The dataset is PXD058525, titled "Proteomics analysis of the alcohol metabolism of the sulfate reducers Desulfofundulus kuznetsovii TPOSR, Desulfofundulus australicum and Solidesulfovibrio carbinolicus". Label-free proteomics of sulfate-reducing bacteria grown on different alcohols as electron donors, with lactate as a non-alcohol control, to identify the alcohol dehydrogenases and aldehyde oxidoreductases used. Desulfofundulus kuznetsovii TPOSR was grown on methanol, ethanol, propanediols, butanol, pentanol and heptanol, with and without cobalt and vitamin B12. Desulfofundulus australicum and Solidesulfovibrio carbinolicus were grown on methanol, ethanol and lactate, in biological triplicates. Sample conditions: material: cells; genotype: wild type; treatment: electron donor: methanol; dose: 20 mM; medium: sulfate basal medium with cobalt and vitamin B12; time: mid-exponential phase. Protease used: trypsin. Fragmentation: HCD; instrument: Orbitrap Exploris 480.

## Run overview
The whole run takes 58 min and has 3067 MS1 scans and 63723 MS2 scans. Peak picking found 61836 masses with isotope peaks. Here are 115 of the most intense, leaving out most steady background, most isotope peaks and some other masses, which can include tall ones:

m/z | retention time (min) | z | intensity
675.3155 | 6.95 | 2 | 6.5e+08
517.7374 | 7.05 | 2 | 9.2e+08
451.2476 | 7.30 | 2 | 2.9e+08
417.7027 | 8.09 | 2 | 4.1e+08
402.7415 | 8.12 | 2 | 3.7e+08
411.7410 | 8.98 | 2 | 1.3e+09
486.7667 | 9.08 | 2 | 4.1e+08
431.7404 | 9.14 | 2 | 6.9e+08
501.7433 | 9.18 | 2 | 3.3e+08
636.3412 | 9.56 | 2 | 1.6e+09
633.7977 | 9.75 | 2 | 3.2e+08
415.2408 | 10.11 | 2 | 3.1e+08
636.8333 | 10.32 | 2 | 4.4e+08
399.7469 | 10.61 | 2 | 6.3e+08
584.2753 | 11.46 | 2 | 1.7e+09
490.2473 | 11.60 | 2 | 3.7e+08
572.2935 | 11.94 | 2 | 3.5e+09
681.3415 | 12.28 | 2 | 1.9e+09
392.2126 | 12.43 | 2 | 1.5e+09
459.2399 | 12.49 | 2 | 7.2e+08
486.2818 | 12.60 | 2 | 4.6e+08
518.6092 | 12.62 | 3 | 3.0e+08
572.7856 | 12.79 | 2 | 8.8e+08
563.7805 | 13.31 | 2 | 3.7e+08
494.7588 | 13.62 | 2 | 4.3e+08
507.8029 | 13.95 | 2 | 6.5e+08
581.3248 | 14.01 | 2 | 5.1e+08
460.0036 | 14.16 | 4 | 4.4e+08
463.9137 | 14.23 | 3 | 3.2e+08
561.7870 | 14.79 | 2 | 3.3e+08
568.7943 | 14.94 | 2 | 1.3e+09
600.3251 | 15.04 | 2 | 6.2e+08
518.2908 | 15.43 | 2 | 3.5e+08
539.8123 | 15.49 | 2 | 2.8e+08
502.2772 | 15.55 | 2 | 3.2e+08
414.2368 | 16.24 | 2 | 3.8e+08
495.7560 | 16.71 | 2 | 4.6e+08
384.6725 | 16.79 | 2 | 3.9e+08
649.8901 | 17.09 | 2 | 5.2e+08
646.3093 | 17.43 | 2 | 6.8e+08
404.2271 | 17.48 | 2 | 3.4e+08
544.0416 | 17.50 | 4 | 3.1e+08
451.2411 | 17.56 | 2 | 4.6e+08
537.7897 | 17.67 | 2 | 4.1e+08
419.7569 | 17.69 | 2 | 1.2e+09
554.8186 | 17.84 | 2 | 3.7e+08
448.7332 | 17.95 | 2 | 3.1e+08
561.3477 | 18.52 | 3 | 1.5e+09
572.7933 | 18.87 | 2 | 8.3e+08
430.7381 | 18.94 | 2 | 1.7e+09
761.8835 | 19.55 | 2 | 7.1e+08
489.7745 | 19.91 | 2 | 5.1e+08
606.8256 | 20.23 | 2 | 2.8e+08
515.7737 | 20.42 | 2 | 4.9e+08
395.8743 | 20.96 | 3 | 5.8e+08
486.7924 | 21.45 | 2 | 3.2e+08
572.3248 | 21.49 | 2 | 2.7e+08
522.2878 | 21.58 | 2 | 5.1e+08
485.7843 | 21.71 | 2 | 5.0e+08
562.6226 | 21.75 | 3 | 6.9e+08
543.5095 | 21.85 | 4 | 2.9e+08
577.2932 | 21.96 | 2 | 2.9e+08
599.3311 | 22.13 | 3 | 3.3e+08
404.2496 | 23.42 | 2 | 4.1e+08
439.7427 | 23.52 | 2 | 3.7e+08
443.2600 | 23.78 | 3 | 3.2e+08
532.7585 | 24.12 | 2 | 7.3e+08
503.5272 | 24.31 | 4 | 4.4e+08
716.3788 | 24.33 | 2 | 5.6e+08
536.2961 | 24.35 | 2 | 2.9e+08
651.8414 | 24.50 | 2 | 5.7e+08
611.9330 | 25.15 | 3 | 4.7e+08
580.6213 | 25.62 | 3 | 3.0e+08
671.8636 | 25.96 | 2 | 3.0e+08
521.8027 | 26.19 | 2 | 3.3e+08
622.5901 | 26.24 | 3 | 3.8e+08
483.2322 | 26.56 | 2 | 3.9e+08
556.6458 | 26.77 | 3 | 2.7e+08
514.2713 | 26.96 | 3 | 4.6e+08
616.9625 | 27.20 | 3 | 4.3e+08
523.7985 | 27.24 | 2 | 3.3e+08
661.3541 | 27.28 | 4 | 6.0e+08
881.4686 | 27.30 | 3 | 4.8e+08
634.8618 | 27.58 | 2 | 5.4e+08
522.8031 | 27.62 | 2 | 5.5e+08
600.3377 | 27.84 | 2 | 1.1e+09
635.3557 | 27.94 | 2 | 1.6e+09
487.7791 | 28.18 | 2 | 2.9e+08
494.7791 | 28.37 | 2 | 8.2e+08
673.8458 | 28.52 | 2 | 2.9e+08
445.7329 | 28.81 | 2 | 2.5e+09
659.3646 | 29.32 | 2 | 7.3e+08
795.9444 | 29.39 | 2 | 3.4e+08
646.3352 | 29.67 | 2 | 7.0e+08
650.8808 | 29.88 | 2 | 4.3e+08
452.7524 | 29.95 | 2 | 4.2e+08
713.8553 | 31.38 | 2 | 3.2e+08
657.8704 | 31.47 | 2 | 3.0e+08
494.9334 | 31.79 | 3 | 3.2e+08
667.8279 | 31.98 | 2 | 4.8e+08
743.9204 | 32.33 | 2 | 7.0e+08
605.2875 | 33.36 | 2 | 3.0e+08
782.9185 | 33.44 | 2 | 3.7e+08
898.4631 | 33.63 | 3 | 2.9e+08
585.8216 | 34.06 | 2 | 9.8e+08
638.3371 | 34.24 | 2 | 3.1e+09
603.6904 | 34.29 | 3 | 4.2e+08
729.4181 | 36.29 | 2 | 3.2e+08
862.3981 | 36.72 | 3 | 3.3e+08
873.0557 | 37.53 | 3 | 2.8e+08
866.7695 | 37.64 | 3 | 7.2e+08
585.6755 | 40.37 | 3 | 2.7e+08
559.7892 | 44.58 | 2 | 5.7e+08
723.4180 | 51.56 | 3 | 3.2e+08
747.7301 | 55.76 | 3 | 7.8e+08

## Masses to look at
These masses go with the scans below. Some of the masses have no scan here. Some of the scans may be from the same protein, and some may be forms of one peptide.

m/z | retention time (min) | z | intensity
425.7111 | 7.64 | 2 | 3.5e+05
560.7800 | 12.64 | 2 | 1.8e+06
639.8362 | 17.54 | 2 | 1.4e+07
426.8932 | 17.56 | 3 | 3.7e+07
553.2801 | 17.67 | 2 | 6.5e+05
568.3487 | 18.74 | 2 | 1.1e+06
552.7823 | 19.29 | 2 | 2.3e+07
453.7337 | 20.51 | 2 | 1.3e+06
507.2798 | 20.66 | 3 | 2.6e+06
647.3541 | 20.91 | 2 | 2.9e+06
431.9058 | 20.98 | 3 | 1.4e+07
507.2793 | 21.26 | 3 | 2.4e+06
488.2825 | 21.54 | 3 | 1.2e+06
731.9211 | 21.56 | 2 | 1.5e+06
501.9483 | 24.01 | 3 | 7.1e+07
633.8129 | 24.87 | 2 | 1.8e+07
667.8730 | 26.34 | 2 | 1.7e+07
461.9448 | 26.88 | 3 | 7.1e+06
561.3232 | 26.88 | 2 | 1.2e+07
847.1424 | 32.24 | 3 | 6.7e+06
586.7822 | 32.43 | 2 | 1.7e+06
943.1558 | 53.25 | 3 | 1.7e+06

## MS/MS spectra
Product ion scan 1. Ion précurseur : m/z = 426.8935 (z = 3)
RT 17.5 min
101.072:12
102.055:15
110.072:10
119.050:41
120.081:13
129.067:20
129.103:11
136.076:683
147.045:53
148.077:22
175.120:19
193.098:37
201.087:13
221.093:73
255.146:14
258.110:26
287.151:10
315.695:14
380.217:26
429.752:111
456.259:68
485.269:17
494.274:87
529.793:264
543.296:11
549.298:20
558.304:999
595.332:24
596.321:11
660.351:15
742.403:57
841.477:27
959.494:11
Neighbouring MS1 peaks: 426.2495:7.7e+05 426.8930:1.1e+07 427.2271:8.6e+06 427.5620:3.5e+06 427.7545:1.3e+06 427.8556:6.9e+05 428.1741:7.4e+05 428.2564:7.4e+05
Candidate: YGAEVFRPSPR
ID confidence: confident
Fragment ions:
101.07  GA-CO internal
102.06  immonium E
120.08  immonium F
129.07  GA internal
136.08  immonium Y
175.12  y1
193.10  a2
201.09  AE internal
221.09  b2
255.15  y2-NH3
258.11  GAE internal
380.22  y6(2+)
429.75  y7(2+)
456.26  y4
485.27  y8-H2O(2+)
494.27  y8(2+)
529.79  y9(2+)
549.30  y10-H2O(2+)
558.30  y10(2+)
595.33  y5-NH3
742.40  y6-NH3
841.48  y7-NH3

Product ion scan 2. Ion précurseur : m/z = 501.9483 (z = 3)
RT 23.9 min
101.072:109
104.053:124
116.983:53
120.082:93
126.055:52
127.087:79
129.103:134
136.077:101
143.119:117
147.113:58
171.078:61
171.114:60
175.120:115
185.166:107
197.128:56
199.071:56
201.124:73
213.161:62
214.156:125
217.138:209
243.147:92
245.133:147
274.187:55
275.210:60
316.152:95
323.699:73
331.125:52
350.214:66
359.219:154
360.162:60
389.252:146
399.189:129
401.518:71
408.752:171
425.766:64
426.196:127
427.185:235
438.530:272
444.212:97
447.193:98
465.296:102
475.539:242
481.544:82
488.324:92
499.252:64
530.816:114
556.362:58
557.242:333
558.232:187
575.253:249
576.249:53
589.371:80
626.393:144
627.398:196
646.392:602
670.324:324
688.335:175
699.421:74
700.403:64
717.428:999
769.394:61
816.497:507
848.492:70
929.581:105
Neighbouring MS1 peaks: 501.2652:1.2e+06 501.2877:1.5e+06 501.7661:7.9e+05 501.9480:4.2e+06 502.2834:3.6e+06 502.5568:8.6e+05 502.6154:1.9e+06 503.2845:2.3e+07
Candidate: QSDLMIVAGTVNKK
ID confidence: confident
Fragment ions:
101.07  a1
104.05  immonium M
129.10  y1-H2O
143.12  VA-CO internal
147.11  y1
171.11  VA internal
185.17  IV-CO internal
199.07  b2-NH3
201.12  TV internal
213.16  IV internal
217.14  LM-CO internal
243.15  NK internal
245.13  LM internal
275.21  y2
316.15  SDL internal
323.70  y6(2+)
331.13  b3
350.21  y7-H2O(2+)
359.22  y7(2+)
360.16  DLM internal
389.25  y3
408.75  y8(2+)
426.20  b4-H2O
427.19  b4-NH3
444.21  b4
447.19  SDLM internal
465.30  y9(2+)
488.32  y4
530.82  y10(2+)
557.24  b5-H2O
558.23  b5-NH3
575.25  b5
589.37  y5
646.39  y6
670.32  b6-H2O
688.34  b6
699.42  y7-H2O
700.40  y7-NH3
717.43  y7
769.39  b7-H2O
816.50  y8
929.58  y9

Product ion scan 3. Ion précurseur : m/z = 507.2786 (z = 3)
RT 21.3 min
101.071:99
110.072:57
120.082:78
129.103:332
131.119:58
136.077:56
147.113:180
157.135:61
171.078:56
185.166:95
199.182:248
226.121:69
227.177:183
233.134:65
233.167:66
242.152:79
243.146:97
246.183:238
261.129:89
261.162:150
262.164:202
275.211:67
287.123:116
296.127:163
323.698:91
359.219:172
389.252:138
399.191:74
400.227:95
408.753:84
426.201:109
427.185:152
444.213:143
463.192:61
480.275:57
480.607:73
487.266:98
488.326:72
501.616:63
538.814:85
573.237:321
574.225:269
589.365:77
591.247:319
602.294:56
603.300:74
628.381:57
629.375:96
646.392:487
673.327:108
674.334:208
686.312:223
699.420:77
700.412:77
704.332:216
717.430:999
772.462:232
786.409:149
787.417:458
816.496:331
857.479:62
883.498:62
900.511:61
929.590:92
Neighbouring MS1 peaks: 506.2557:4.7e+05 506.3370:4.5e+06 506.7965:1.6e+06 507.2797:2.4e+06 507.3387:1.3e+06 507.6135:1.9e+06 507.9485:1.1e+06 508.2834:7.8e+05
Compared with scan 2, this peptide measures about 15.99 Da heavier. Recurring here: scan 2's y5, y6, y6(2+), y7, y7(2+), y8, y8(2+) and y9. Moved by the same mass, divided by the ion's charge: scan 2's b5 to 591.25, b6 to 704.33, y10(2+) to 538.81.
Candidate: QSDLM(+15.99)IVAGTVNKK
ID confidence: confident
Fragment ions:
101.07  a1
129.10  y1-H2O
147.11  y1
233.13  LM(+15.99)-CO internal
243.15  NK internal
261.13  LM(+15.99) internal
275.21  y2
323.70  y6(2+)
359.22  y7(2+)
389.25  y3
408.75  y8(2+)
426.20  b4-H2O
427.19  b4-NH3
444.21  b4
463.19  SDLM(+15.99) internal
488.33  y4
538.81  y10(2+)
573.24  b5-H2O
574.23  b5-NH3
589.37  y5
591.25  b5
628.38  y6-H2O
646.39  y6
686.31  b6-H2O
699.42  y7-H2O
700.41  y7-NH3
704.33  b6
717.43  y7
816.50  y8
929.59  y9

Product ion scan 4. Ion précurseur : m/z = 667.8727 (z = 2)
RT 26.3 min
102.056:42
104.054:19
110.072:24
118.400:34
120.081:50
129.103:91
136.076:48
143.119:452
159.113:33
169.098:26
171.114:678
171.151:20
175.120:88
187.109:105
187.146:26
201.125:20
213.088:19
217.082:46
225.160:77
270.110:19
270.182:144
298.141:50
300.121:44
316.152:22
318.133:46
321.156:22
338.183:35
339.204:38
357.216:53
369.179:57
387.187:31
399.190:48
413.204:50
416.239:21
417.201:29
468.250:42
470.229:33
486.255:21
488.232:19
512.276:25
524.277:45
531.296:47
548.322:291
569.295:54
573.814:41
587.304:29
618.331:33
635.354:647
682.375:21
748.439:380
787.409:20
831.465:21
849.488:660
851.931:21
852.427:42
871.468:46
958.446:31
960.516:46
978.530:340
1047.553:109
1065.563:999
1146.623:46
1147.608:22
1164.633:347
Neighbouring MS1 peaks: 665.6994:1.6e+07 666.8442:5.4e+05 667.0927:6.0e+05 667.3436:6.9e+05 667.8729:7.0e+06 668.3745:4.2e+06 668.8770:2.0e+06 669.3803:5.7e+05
Candidate: AVVSETISPIYR
ID confidence: confident
Fragment ions:
102.06  immonium E
136.08  immonium Y
143.12  a2
159.11  VS-CO internal
169.10  VS-H2O internal
171.11  b2
175.12  y1
187.11  VS internal
201.13  IS internal
217.08  SE internal
270.18  b3
298.14  VSE-H2O internal
300.12  SET-H2O internal
316.15  VSE internal
318.13  SET internal
321.16  y2-NH3
338.18  y2
339.20  b4-H2O
357.22  b4
416.24  y7-H2O(2+)
417.20  VSET internal
468.25  b5-H2O
486.26  b5
524.28  y9-H2O(2+)
531.30  y4-NH3
548.32  y4
569.30  b6-H2O
573.81  y10-H2O(2+)
587.30  b6
618.33  y5-NH3
635.35  y5
682.38  b7-H2O
748.44  y6
849.49  y7
960.52  y8-H2O
978.53  y8
1047.55  y9-H2O
1065.56  y9
1146.62  y10-H2O
1147.61  y10-NH3
1164.63  y10

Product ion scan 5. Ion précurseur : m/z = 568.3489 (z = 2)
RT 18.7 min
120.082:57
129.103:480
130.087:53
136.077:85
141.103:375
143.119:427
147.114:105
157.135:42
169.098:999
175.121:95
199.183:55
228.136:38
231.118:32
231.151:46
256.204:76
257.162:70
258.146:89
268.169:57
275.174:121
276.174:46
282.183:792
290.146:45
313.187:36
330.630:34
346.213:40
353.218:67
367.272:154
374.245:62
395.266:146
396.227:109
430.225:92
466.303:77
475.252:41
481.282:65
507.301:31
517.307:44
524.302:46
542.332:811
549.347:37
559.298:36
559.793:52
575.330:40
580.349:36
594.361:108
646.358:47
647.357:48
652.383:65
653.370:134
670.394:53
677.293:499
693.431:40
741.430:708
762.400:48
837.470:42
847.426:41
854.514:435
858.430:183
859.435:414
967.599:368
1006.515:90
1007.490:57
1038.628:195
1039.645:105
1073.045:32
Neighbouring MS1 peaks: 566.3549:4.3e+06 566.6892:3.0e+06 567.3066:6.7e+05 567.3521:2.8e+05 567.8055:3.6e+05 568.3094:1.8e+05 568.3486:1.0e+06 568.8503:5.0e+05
Candidate: PALIAQPAVQK
ID confidence: confident
Fragment ions:
129.10  y1-H2O
130.09  y1-NH3
141.10  a2
147.11  y1
169.10  b2
228.14  VQ internal
257.16  y2-H2O
258.15  y2-NH3
268.17  PAV internal
275.17  y2
282.18  b3
313.19  IAQ internal
367.27  a4
374.25  y3
395.27  b4
396.23  QPAV internal
466.30  b5
542.33  y5
594.36  b6
653.37  y6-NH3
670.39  y6
741.43  y7
854.51  y8
967.60  y9
1038.63  y10

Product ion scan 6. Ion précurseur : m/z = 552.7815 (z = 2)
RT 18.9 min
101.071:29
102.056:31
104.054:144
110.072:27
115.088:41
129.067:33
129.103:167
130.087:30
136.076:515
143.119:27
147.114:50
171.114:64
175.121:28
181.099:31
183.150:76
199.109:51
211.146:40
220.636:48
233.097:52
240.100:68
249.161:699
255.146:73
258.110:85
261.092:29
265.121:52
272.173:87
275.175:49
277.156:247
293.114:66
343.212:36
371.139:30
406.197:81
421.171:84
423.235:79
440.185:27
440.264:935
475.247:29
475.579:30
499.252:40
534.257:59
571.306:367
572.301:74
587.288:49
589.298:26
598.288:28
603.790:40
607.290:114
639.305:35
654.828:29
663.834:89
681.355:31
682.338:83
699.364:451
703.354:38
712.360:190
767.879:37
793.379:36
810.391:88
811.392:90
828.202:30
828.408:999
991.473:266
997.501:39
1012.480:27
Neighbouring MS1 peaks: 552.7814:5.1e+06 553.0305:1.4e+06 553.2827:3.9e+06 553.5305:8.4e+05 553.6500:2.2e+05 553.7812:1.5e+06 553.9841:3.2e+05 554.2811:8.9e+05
Candidate: LYEQMPAPR
ID confidence: confident
Fragment ions:
101.07  immonium Q
102.06  immonium E
104.05  immonium M
136.08  immonium Y
175.12  y1
220.64  y4(2+)
240.10  EQ-H2O internal
249.16  a2
255.15  y2-NH3
258.11  EQ internal
265.12  YE-CO internal
272.17  y2
277.16  b2
293.11  YE internal
343.21  y3
406.20  b3
421.17  YEQ internal
423.24  y4-NH3
440.26  y4
534.26  b4
571.31  y5
682.34  y6-NH3
699.36  y6
810.39  y7-H2O
811.39  y7-H2O+i
828.41  y7
991.47  y8

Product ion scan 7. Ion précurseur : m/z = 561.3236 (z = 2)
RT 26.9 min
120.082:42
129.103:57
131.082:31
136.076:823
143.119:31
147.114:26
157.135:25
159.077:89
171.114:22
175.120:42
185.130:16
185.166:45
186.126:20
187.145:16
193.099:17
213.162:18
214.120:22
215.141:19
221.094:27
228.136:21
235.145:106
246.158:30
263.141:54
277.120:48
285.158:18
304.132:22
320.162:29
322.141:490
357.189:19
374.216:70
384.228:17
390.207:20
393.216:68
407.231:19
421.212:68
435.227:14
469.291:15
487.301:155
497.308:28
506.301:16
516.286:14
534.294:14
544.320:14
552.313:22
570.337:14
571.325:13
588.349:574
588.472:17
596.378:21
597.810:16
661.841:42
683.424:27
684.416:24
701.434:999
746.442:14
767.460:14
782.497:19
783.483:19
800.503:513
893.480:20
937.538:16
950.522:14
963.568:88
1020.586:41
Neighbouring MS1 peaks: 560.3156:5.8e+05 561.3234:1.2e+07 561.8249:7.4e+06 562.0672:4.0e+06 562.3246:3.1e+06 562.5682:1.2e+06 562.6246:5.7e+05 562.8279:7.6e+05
Candidate: TGYVLTLQAR
ID confidence: confident
Fragment ions:
131.08  a2
136.08  immonium Y
159.08  b2
175.12  y1
185.17  VL-CO internal
187.15  LT-CO internal
193.10  GY-CO internal
213.16  VL internal
215.14  LT internal
221.09  GY internal
235.15  YV-CO internal
246.16  y2
263.14  YV internal
304.13  b3-H2O
320.16  GYV internal
322.14  b3
357.19  y3-NH3
374.22  y3
393.22  a4
421.21  b4
469.29  y4-H2O
487.30  y4
506.30  a5
516.29  b5-H2O
534.29  b5
552.31  precursor-H2O(2+)
570.34  y5-H2O
571.33  y5-NH3
588.35  y5
683.42  y6-H2O
701.43  y6
782.50  y7-H2O
783.48  y7-NH3
800.50  y7
963.57  y8
1020.59  y9

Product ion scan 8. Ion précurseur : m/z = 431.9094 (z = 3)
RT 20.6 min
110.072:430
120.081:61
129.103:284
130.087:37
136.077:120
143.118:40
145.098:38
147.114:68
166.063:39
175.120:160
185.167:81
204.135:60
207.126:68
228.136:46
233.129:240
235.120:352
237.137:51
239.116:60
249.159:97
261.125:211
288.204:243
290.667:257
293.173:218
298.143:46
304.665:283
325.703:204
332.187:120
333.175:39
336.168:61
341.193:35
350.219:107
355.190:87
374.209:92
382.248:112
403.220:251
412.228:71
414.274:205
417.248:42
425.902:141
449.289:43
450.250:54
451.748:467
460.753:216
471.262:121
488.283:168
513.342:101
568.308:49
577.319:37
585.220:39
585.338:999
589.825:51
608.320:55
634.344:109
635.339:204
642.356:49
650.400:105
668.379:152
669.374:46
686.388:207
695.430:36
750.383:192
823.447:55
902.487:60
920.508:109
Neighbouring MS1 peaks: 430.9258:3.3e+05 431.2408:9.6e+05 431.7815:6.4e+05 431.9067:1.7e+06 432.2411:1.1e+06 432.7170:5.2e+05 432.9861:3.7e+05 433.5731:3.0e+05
Candidate: PYIPHTPAEIR
ID confidence: fairly confident
Fragment ions:
110.07  immonium H
136.08  immonium Y
175.12  y1
207.13  PH-CO internal
233.13  a2
235.12  PH internal
239.12  HT internal
261.13  b2
288.20  y2
293.17  y5(2+)
298.14  PAE internal
304.67  b5(2+)
336.17  PHT internal
355.19  b6(2+)
374.21  b3
403.22  y7-H2O(2+)
412.23  y7(2+)
417.25  y3
425.90  precursor-H2O(3+)
451.75  y8-H2O(2+)
460.75  y8(2+)
471.26  b4
488.28  y4
568.31  y5-NH3
585.34  y5
589.83  y10-H2O(2+)
608.32  b5
668.38  y6-H2O
686.39  y6
823.45  y7
902.49  y8-H2O
920.51  y8

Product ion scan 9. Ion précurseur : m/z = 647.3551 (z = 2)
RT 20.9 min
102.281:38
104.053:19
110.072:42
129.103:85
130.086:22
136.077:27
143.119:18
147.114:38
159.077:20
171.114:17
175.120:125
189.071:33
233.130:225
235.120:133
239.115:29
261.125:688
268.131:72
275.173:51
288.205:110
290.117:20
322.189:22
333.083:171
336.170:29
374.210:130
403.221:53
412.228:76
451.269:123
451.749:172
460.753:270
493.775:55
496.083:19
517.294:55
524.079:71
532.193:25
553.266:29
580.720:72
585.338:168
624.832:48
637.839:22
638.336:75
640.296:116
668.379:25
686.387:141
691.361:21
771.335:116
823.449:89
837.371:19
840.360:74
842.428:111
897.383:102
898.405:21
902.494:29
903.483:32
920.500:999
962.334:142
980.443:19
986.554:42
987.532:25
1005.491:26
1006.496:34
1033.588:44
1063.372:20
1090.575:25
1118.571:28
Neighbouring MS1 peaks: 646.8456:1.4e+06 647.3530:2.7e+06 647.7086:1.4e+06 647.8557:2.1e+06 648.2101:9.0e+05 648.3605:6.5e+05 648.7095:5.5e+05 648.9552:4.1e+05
Same neutral mass as scan 8, at another charge and at about the same time. The peaks in common include that scan's y1, y2, y5, y6, y7, y7(2+), y8 and y8(2+).
Candidate: PYIPHTPAEIR
ID confidence: confident
Fragment ions:
110.07  immonium H
136.08  immonium Y
175.12  y1
233.13  a2
235.12  PH internal
239.12  HT internal
261.13  b2
288.21  y2
336.17  PHT internal
374.21  b3
403.22  y7-H2O(2+)
412.23  y7(2+)
451.75  y8-H2O(2+)
460.75  y8(2+)
517.29  y9(2+)
585.34  y5
668.38  y6-H2O
686.39  y6
691.36  b6-H2O
823.45  y7
902.49  y8-H2O
920.50  y8
1006.50  b9
1033.59  y9

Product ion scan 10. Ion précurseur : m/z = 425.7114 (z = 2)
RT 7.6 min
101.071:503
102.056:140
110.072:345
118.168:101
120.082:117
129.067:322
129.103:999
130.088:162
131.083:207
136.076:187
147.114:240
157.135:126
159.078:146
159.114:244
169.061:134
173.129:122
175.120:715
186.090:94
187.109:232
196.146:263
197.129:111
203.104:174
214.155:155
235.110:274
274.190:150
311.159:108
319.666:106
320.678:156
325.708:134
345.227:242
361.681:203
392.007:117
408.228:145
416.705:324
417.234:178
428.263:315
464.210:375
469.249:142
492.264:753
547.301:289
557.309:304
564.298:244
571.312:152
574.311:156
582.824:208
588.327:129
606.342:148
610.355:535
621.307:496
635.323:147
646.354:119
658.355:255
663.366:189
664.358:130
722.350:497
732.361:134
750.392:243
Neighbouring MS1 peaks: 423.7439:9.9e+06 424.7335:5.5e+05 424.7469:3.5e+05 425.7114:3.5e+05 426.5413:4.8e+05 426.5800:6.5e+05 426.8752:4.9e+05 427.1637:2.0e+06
Candidate: GATEM(+15.99)AVR
ID confidence: fairly confident
Fragment ions:
101.07  a2
102.06  immonium E
129.07  b2
175.12  y1
274.19  y2
311.16  y5(2+)
345.23  y3
361.68  y6(2+)
416.71  precursor-H2O(2+)
428.26  y4-CH4SO
492.26  y4
557.31  y5-CH4SO
621.31  y5
658.36  y6-CH4SO
722.35  y6

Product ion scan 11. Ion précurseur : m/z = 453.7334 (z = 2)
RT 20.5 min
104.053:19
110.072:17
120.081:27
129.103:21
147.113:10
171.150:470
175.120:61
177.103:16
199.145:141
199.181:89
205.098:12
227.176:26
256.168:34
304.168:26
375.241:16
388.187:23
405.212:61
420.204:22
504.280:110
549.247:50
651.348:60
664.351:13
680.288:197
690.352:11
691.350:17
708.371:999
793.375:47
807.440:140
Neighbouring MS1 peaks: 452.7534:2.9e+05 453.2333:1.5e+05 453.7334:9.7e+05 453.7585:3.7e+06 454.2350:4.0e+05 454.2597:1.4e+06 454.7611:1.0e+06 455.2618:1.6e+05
Candidate: no peptide assigned
Some peaks fit a peptide that may have been co-isolated: VVGFVTER, 2+, precursor 453.76. Ions: y1 175.12, b2 199.15, b3 256.17, y3 405.21, y4 504.28, y5 651.35, y6 708.37, y7 807.44

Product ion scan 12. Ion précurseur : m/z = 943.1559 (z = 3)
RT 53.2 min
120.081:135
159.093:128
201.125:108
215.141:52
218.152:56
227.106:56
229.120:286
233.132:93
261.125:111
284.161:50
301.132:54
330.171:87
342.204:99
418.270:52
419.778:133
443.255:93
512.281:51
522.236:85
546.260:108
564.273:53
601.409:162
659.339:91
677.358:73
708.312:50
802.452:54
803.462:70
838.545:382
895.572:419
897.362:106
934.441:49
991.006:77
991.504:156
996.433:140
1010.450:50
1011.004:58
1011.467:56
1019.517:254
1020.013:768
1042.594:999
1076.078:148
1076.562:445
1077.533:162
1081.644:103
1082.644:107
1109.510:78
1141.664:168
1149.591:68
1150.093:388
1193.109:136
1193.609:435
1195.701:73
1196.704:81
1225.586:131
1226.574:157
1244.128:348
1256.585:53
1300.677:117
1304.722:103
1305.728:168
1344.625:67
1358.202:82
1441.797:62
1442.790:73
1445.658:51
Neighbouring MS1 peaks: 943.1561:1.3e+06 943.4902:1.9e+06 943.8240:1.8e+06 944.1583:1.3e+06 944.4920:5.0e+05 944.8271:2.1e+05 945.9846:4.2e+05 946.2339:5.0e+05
Candidate: IDLTSFLGGGFYDHYVPAASDLLLSR
ID confidence: confident
Fragment ions:
120.08  immonium F
201.13  a2
229.12  b2
330.17  DLT internal
342.20  b3
443.26  b4
512.28  b5-H2O
601.41  y5
659.34  b6-H2O
677.36  b6
803.46  y7
991.01  y18(2+)
991.50  y18(2+)+i
1011.00  y19-NH3(2+)
1019.52  y19(2+)
1042.59  y10
1141.66  y11
1149.59  y21(2+)
1193.11  y22(2+)
1304.72  y12
1441.80  y13
1442.79  y13+i

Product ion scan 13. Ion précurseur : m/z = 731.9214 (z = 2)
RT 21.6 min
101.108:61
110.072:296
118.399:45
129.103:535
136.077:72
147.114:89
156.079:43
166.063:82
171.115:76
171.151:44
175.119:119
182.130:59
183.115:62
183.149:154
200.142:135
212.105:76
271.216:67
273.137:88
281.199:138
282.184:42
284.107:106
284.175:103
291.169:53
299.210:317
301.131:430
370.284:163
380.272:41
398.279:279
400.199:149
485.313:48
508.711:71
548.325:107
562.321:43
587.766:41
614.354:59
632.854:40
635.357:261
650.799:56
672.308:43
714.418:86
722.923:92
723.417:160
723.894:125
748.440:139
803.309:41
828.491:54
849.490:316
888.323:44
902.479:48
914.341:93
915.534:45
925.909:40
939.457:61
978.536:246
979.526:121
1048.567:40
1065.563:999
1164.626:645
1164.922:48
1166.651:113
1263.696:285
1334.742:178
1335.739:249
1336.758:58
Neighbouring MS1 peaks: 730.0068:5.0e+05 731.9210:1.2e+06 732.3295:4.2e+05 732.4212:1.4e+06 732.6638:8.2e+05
Against scan 4, this peptide measures about 128.10 Da heavier. Recurring here: that scan's y1, y4, y5, y6, y7, y8, y9 and y10. Moved by the same mass: scan 4's b2 to 299.21 (b3 here), b3 to 398.28 (b4 here), b4 to 485.31 (b5 here), b5 to 614.35 (b6 here).
Candidate: KAVVSETISPIYR
ID confidence: confident
Fragment ions:
101.11  a1
136.08  immonium Y
171.12  AV internal
175.12  y1
182.13  b2-H2O
183.12  b2-NH3
200.14  b2
271.22  a3
281.20  b3-H2O
282.18  b3-NH3
299.21  b3
370.28  a4
380.27  b4-H2O
398.28  b4
485.31  b5
548.33  y4
614.35  b6
635.36  y5
722.92  precursor-H2O(2+)
723.42  precursor-NH3(2+)
748.44  y6
828.49  b8
849.49  y7
915.53  b9
978.54  y8
1065.56  y9
1164.63  y10
1263.70  y11
1334.74  y12
1335.74  y12+i

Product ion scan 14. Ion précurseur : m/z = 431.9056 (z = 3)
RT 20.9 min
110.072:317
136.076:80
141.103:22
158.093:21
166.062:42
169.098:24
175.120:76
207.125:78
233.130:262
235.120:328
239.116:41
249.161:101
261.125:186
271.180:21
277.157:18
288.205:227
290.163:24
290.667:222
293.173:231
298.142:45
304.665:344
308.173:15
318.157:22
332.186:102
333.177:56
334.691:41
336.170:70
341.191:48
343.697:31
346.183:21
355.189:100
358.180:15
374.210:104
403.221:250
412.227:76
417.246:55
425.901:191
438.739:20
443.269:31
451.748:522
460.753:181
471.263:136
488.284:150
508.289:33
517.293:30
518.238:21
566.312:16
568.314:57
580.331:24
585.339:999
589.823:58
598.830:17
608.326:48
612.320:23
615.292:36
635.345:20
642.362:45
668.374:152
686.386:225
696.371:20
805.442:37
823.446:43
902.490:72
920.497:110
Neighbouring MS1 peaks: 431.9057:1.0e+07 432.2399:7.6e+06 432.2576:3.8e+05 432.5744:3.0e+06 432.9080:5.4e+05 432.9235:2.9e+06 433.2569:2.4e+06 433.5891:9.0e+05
The same neutral mass as scan 9, in a different charge state and at about the same time. Recurring here: that scan's y2, y5, y6, y7, y7(2+), y8, y8(2+) and y9(2+).
Candidate: PYIPHTPAEIR
ID confidence: confident
Fragment ions:
110.07  immonium H
136.08  immonium Y
141.10  PA-CO internal
158.09  y1-NH3
169.10  PA internal
175.12  y1
207.13  PH-CO internal
233.13  a2
235.12  PH internal
239.12  HT internal
249.16  YI-CO internal
261.13  b2
271.18  y2-NH3
277.16  YI internal
288.21  y2
293.17  y5(2+)
298.14  PAE internal
304.67  b5(2+)
318.16  PHT-H2O internal
334.69  y6-H2O(2+)
336.17  PHT internal
343.70  y6(2+)
346.18  b6-H2O(2+)
355.19  b6(2+)
374.21  b3
403.22  y7-H2O(2+)
412.23  y7(2+)
417.25  y3
425.90  precursor-H2O(3+)
443.27  a4
451.75  y8-H2O(2+)
460.75  y8(2+)
471.26  b4
488.28  y4
508.29  y9-H2O(2+)
517.29  y9(2+)
568.31  y5-NH3
580.33  a5
585.34  y5
589.82  y10-H2O(2+)
598.83  y10(2+)
608.33  b5
668.37  y6-H2O
686.39  y6
805.44  y7-H2O
823.45  y7
902.49  y8-H2O
920.50  y8

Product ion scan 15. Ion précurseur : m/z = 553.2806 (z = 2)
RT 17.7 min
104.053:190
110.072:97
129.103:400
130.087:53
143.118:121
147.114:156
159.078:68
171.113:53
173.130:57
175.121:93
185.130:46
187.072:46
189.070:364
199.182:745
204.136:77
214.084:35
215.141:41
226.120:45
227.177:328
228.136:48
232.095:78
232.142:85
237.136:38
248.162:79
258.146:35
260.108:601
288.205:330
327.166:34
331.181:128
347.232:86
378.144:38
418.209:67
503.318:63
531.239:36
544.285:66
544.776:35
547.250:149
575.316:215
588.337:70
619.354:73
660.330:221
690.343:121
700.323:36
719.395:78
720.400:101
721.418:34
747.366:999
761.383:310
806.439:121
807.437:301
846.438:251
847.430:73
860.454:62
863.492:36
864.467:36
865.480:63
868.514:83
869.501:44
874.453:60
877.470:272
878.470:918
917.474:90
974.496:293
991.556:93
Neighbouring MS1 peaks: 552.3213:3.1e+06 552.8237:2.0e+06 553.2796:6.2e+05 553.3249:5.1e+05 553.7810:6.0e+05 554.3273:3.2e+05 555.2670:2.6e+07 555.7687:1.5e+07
Candidate: SGSLTLEADGR
ID confidence: fairly confident
Fragment ions:
175.12  y1
214.08  b3-H2O
232.10  b3
232.14  y2
327.17  b4-H2O
418.21  y4
547.25  y5
660.33  y6
761.38  y7
Probable co-eluting peptide: MGAVGDATDIR, 2+, precursor 553.27. Ions: b2 189.07, b3 260.11, y2 288.21, y5 575.32, y6 690.34, y7 747.37, y8 846.44, y9 917.47, y10 974.50

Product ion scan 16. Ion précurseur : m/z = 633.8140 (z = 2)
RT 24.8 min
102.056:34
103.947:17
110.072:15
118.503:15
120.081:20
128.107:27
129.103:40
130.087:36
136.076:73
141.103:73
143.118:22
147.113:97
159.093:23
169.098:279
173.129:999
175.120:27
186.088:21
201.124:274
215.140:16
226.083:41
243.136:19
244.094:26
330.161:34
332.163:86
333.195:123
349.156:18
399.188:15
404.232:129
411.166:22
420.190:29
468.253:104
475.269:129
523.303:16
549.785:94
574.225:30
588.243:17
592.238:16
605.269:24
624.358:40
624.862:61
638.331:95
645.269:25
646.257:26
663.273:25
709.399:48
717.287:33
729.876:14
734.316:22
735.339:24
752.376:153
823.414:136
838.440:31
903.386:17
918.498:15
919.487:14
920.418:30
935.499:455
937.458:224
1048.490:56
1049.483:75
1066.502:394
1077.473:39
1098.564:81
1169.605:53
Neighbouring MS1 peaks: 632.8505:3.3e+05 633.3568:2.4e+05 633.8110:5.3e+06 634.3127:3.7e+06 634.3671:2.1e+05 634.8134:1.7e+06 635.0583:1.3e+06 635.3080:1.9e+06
Candidate: SIENANYAAWK
ID confidence: confident
Fragment ions:
102.06  immonium E
129.10  y1-H2O
130.09  y1-NH3
136.08  immonium Y
147.11  y1
159.09  immonium W
173.13  a2
186.09  NA internal
201.12  b2
215.14  IE-CO internal
226.08  EN-H2O internal
243.14  IE internal
244.09  EN internal
333.20  y2
349.16  ANY internal
404.23  y3
420.19  ANYA internal
475.27  y4
638.33  y5
752.38  y6
823.41  y7
937.46  y8
1048.49  y9-H2O
1049.48  y9-NH3
1066.50  y9

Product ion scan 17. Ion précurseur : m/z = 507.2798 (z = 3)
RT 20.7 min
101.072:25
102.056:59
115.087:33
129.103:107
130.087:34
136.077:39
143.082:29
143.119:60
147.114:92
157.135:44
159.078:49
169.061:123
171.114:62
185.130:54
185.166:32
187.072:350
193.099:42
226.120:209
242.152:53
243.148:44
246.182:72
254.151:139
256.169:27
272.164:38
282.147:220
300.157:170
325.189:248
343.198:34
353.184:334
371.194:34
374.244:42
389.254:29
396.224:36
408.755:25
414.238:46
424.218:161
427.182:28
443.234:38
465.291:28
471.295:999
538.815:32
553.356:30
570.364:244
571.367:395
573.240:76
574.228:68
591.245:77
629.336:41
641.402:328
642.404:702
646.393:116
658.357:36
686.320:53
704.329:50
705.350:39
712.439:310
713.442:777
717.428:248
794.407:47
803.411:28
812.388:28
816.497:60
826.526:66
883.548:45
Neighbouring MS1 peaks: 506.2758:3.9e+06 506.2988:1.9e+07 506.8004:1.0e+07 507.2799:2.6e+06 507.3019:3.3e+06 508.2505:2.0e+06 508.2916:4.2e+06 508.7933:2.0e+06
Same precursor as scan 3. Shared peaks include scan 3's b6, y1, y3, y6, y7, y8, y8(2+) and y10(2+).
Candidate: QSDLM(+15.99)IVAGTVNKK
ID confidence: confident
Fragment ions:
101.07  a1
129.10  y1-H2O
130.09  y1-NH3
147.11  y1
389.25  y3
408.76  y8(2+)
427.18  b4-NH3
465.29  y9(2+)
471.30  y4-NH3
538.82  y10(2+)
571.37  y5-H2O
573.24  b5-H2O
574.23  b5-NH3
591.25  b5
646.39  y6
686.32  b6-H2O
704.33  b6
717.43  y7
803.41  b7
816.50  y8
Probable co-eluting peptide: EGLAAVPQVK, 2+, precursor 506.30. Ions: b2 187.07, y2 246.18, b3 300.16, b4 371.19, y3 374.24, y5 570.36, y6 641.40, y7 712.44

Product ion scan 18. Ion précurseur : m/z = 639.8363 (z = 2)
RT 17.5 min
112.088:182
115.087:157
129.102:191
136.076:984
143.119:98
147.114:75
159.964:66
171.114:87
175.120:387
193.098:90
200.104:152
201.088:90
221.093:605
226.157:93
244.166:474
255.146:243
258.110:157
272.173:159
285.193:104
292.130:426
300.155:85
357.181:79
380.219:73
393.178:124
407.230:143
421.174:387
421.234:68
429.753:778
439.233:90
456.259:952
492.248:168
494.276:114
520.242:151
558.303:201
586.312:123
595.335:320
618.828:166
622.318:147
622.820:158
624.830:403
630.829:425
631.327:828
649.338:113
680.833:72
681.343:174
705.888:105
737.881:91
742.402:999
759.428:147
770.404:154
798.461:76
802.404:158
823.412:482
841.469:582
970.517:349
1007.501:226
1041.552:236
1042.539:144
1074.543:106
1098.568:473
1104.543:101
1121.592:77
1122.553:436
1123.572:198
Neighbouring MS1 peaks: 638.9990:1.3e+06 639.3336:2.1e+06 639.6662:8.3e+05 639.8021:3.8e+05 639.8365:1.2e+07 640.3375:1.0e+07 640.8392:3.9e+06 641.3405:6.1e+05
Same neutral mass as scan 1, at another charge and at about the same time. Recurring here: that scan's b2, y1, y4, y6(2+), y7(2+), y8(2+) and y10(2+).
Candidate: YGAEVFRPSPR
ID confidence: confident
Fragment ions:
112.09  immonium R-NH3
136.08  immonium Y
175.12  y1
193.10  a2
201.09  AE internal
221.09  b2
255.15  y2-NH3
258.11  GAE internal
272.17  y2
292.13  b3
300.16  AEV internal
357.18  GAEV internal
380.22  y6(2+)
393.18  a4
421.17  b4
421.23  y7-NH3(2+)
429.75  y7(2+)
439.23  y4-NH3
456.26  y4
492.25  a5
494.28  y8(2+)
520.24  b5
558.30  y10(2+)
595.34  y5-NH3
630.83  precursor-H2O(2+)
631.33  precursor-NH3(2+)
742.40  y6-NH3
759.43  y6
823.41  b7
841.47  y7-NH3
970.52  y8-NH3
1007.50  b9
1041.55  y9-NH3
1098.57  y10-NH3
1104.54  b10

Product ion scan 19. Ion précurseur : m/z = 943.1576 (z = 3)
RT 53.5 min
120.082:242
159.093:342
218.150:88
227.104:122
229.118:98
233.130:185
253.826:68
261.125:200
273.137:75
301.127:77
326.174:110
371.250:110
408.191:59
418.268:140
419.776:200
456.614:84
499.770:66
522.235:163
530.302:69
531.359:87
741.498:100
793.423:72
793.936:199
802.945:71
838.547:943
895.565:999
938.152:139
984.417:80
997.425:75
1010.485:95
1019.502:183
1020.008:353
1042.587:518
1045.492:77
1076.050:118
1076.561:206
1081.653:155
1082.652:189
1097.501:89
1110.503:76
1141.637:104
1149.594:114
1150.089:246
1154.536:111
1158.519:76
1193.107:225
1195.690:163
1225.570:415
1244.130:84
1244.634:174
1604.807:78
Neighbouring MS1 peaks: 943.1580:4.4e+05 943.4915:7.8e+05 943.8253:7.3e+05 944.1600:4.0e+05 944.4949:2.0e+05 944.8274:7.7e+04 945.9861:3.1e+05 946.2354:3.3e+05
The same precursor as scan 12 and at about the same time. Recurring here: that scan's b2, y10, y19(2+), y21(2+) and y22(2+).
Candidate: IDLTSFLGGGFYDHYVPAASDLLLSR
ID confidence: fairly confident
Fragment ions:
120.08  immonium F
229.12  b2
1010.49  y19-H2O(2+)
1019.50  y19(2+)
1020.01  y19(2+)+i
1042.59  y10
1076.05  y20(2+)
1076.56  y20(2+)+i
1141.64  y11
1149.59  y21(2+)
1150.09  y21(2+)+i
1193.11  y22(2+)

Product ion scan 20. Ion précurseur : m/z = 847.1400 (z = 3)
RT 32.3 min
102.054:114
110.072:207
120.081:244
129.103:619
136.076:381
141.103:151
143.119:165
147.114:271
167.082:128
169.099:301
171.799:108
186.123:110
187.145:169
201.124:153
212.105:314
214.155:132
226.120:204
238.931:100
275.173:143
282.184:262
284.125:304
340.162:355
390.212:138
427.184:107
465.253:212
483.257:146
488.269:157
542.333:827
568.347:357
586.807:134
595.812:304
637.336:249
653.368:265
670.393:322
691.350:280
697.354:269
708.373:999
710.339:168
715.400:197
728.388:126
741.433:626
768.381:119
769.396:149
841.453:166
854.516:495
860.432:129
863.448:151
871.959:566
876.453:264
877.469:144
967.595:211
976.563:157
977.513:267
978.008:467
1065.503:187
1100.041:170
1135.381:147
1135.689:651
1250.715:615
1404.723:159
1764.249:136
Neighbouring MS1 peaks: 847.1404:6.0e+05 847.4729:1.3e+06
Against scan 5, the neutral mass is about 1403.71 Da heavier. The peaks in common include that scan's y1, y2, y5, y6, y7, y8 and y9.
Candidate: PQNPSLAPAVNTVDPALIAQPAVQK
ID confidence: confident
Fragment ions:
129.10  y1-H2O
141.10  AP-CO internal
147.11  y1
169.10  AP internal
201.12  SL internal
212.11  NP internal
226.12  b2
275.17  y2
282.18  LAP internal
284.13  DPA internal
340.16  b3
483.26  PAVNT internal
542.33  y5
568.35  y11(2+)
637.34  b6
653.37  y6-NH3
670.39  y6
691.35  b7-NH3
708.37  b7
741.43  y7
841.45  precursor-NH3(3+)
854.52  y8
876.45  b9
967.60  y9
1135.69  y11
1250.72  y12
1404.72  b14

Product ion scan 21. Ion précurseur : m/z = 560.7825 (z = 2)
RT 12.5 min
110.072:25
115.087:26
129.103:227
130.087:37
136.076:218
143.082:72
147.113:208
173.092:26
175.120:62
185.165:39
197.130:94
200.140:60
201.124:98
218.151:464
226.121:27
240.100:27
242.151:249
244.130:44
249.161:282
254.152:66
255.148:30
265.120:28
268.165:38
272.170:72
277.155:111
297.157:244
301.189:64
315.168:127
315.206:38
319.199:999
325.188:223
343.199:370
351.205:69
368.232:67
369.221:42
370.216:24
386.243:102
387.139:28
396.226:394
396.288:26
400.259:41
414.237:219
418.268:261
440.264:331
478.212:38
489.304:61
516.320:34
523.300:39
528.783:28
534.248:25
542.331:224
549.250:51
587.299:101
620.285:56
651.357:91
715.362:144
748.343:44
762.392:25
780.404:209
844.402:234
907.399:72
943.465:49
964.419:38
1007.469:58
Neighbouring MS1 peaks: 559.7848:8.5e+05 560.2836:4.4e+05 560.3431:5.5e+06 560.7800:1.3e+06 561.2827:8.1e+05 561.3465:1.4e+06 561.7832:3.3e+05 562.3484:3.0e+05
Compared with scan 6, this peptide measures about 16.00 Da heavier. The peaks in common include that scan's b2, y1, y2 and y4. Moved by the same mass: that scan's y5 to 587.30, y6 to 715.36, y7 to 844.40, y8 to 1007.47.
Candidate: LYEQM(+15.99)PAPR
ID confidence: confident
Fragment ions:
136.08  immonium Y
175.12  y1
249.16  a2
255.15  y2-NH3
272.17  y2
277.16  b2
440.26  y4
523.30  y5-CH4SO
528.78  precursor-CH4SO(2+)
587.30  y5
651.36  y6-CH4SO
715.36  y6
780.40  y7-CH4SO
844.40  y7
943.47  y8-CH4SO
1007.47  y8
Probable co-eluting peptide: GVSEQAAGMDR, 2+, precursor 560.76. Ions: b3 244.13, y4 478.21, y5 549.25, y6 620.29, y7 748.34, y9 964.42

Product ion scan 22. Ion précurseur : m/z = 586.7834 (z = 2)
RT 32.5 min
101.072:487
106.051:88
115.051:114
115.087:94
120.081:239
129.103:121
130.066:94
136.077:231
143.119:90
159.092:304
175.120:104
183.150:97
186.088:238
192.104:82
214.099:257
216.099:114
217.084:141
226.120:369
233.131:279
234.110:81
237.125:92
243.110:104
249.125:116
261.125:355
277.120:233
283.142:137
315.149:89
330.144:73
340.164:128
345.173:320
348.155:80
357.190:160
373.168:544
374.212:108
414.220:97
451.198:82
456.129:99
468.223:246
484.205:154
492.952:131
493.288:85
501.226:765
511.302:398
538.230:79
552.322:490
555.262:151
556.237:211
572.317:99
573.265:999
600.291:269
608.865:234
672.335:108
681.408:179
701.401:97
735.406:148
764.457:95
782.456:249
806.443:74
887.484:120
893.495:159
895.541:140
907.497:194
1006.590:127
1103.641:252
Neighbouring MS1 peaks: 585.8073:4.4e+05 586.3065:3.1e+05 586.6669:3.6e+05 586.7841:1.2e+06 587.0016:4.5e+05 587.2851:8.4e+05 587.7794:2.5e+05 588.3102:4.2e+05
Candidate: WWQVPQGGQS
ID confidence: confident
Fragment ions:
101.07  immonium Q
106.05  y1
159.09  immonium W
216.10  y2-H2O
217.08  y2-NH3
234.11  y2
243.11  QGG internal
283.14  PQG internal
330.14  y4-H2O
340.16  PQGG internal
345.17  a2
348.16  y4
373.17  b2
468.22  PQGGQ internal
484.21  b3-NH3
501.23  b3
556.24  y6-NH3
573.27  y6
600.29  b4
672.34  y7
Probable co-eluting peptide: FELTGLPPAAR, 2+, precursor 586.33. Ions: y1 175.12, b2 277.12, y5 511.30, y7 681.41, y8 782.46, y9 895.54

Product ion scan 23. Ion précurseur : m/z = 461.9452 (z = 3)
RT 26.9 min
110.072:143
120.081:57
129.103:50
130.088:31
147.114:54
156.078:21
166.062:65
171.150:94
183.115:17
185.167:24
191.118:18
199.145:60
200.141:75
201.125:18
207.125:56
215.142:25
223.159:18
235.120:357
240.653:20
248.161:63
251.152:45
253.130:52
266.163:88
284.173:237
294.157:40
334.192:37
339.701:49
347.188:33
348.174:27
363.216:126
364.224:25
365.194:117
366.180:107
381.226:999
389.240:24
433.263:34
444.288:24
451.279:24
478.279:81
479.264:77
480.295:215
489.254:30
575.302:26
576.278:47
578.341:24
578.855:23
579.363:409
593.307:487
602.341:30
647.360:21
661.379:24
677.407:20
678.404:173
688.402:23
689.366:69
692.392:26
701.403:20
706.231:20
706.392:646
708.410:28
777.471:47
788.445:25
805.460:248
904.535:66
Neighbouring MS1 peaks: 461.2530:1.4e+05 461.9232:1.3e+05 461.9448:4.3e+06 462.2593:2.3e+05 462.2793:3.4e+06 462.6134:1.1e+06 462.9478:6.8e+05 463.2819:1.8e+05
Candidate: NLHLDLVVVPHK
ID confidence: confident
Fragment ions:
110.07  immonium H
129.10  y1-H2O
130.09  y1-NH3
147.11  y1
171.15  VV-CO internal
191.12  y3(2+)
199.15  VV internal
200.14  a2
207.13  PH-CO internal
223.16  LH-CO internal
235.12  PH internal
240.65  y4(2+)
251.15  LH internal
266.16  y2-H2O
284.17  y2
347.19  b3-H2O
363.22  y3-H2O
365.19  b3
366.18  HLD internal
381.23  y3
478.28  b4
479.26  LHLD internal
480.30  y4
575.30  b5-H2O
576.28  b5-NH3
578.86  y10(2+)
579.36  y5
593.31  b5
689.37  b6-NH3
706.39  b6
805.46  b7
904.54  b8

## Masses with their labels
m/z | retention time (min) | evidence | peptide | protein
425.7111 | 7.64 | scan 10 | GATEM(+15.99)AVR | gcvPA
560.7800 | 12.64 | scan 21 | LYEQM(+15.99)PAPR | nuoB
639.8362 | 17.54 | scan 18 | YGAEVFRPSPR | nuoB
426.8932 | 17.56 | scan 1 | YGAEVFRPSPR | nuoB
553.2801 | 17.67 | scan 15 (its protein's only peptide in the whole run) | SGSLTLEADGR | Cation transporter (A0A4P6HRG9) (rests on one peptide)
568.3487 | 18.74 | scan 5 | PALIAQPAVQK | nuoB
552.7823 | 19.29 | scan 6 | LYEQMPAPR | nuoB
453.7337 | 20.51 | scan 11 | unknown | -
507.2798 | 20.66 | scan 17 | QSDLM(+15.99)IVAGTVNKK | nuoB
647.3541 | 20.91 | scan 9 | PYIPHTPAEIR | gcvPA
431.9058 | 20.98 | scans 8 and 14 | PYIPHTPAEIR | gcvPA
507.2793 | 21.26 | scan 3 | QSDLM(+15.99)IVAGTVNKK | nuoB
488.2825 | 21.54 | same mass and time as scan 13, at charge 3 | KAVVSETISPIYR | gcvPA
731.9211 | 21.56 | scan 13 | KAVVSETISPIYR | gcvPA
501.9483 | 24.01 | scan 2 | QSDLMIVAGTVNKK | nuoB
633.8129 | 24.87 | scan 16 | SIENANYAAWK | gcvPA
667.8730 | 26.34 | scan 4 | AVVSETISPIYR | gcvPA
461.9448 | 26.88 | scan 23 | NLHLDLVVVPHK | gcvPA
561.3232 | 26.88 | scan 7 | TGYVLTLQAR | gcvPA
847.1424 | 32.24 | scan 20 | PQNPSLAPAVNTVDPALIAQPAVQK | nuoB
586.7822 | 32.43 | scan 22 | WWQVPQGGQS | nuoB
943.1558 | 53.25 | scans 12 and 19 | IDLTSFLGGGFYDHYVPAASDLLLSR | gcvPA

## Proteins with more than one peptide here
- Scans 1, 2, 3, 5, 6, 17, 18, 20, 21 and 22: 6 peptides of NADH-quinone oxidoreductase subunit B (nuoB, A0A4P6HM08, Solidesulfovibrio carbinolicus). These scans cover residues 3-27, 64-88, 96-104 and 167-176 of its 176 residues.
- Scans 4, 7, 8, 9, 10, 12, 13, 14, 16, 19 and 23: 8 peptides of Probable glycine dehydrogenase (decarboxylating) subunit 1 (gcvPA, A0A4P6HZL0, Solidesulfovibrio carbinolicus). These scans cover residues 2-12, 44-51, 63-88, 152-164, 173-184, 301-310 and 353-363 of its 443 residues.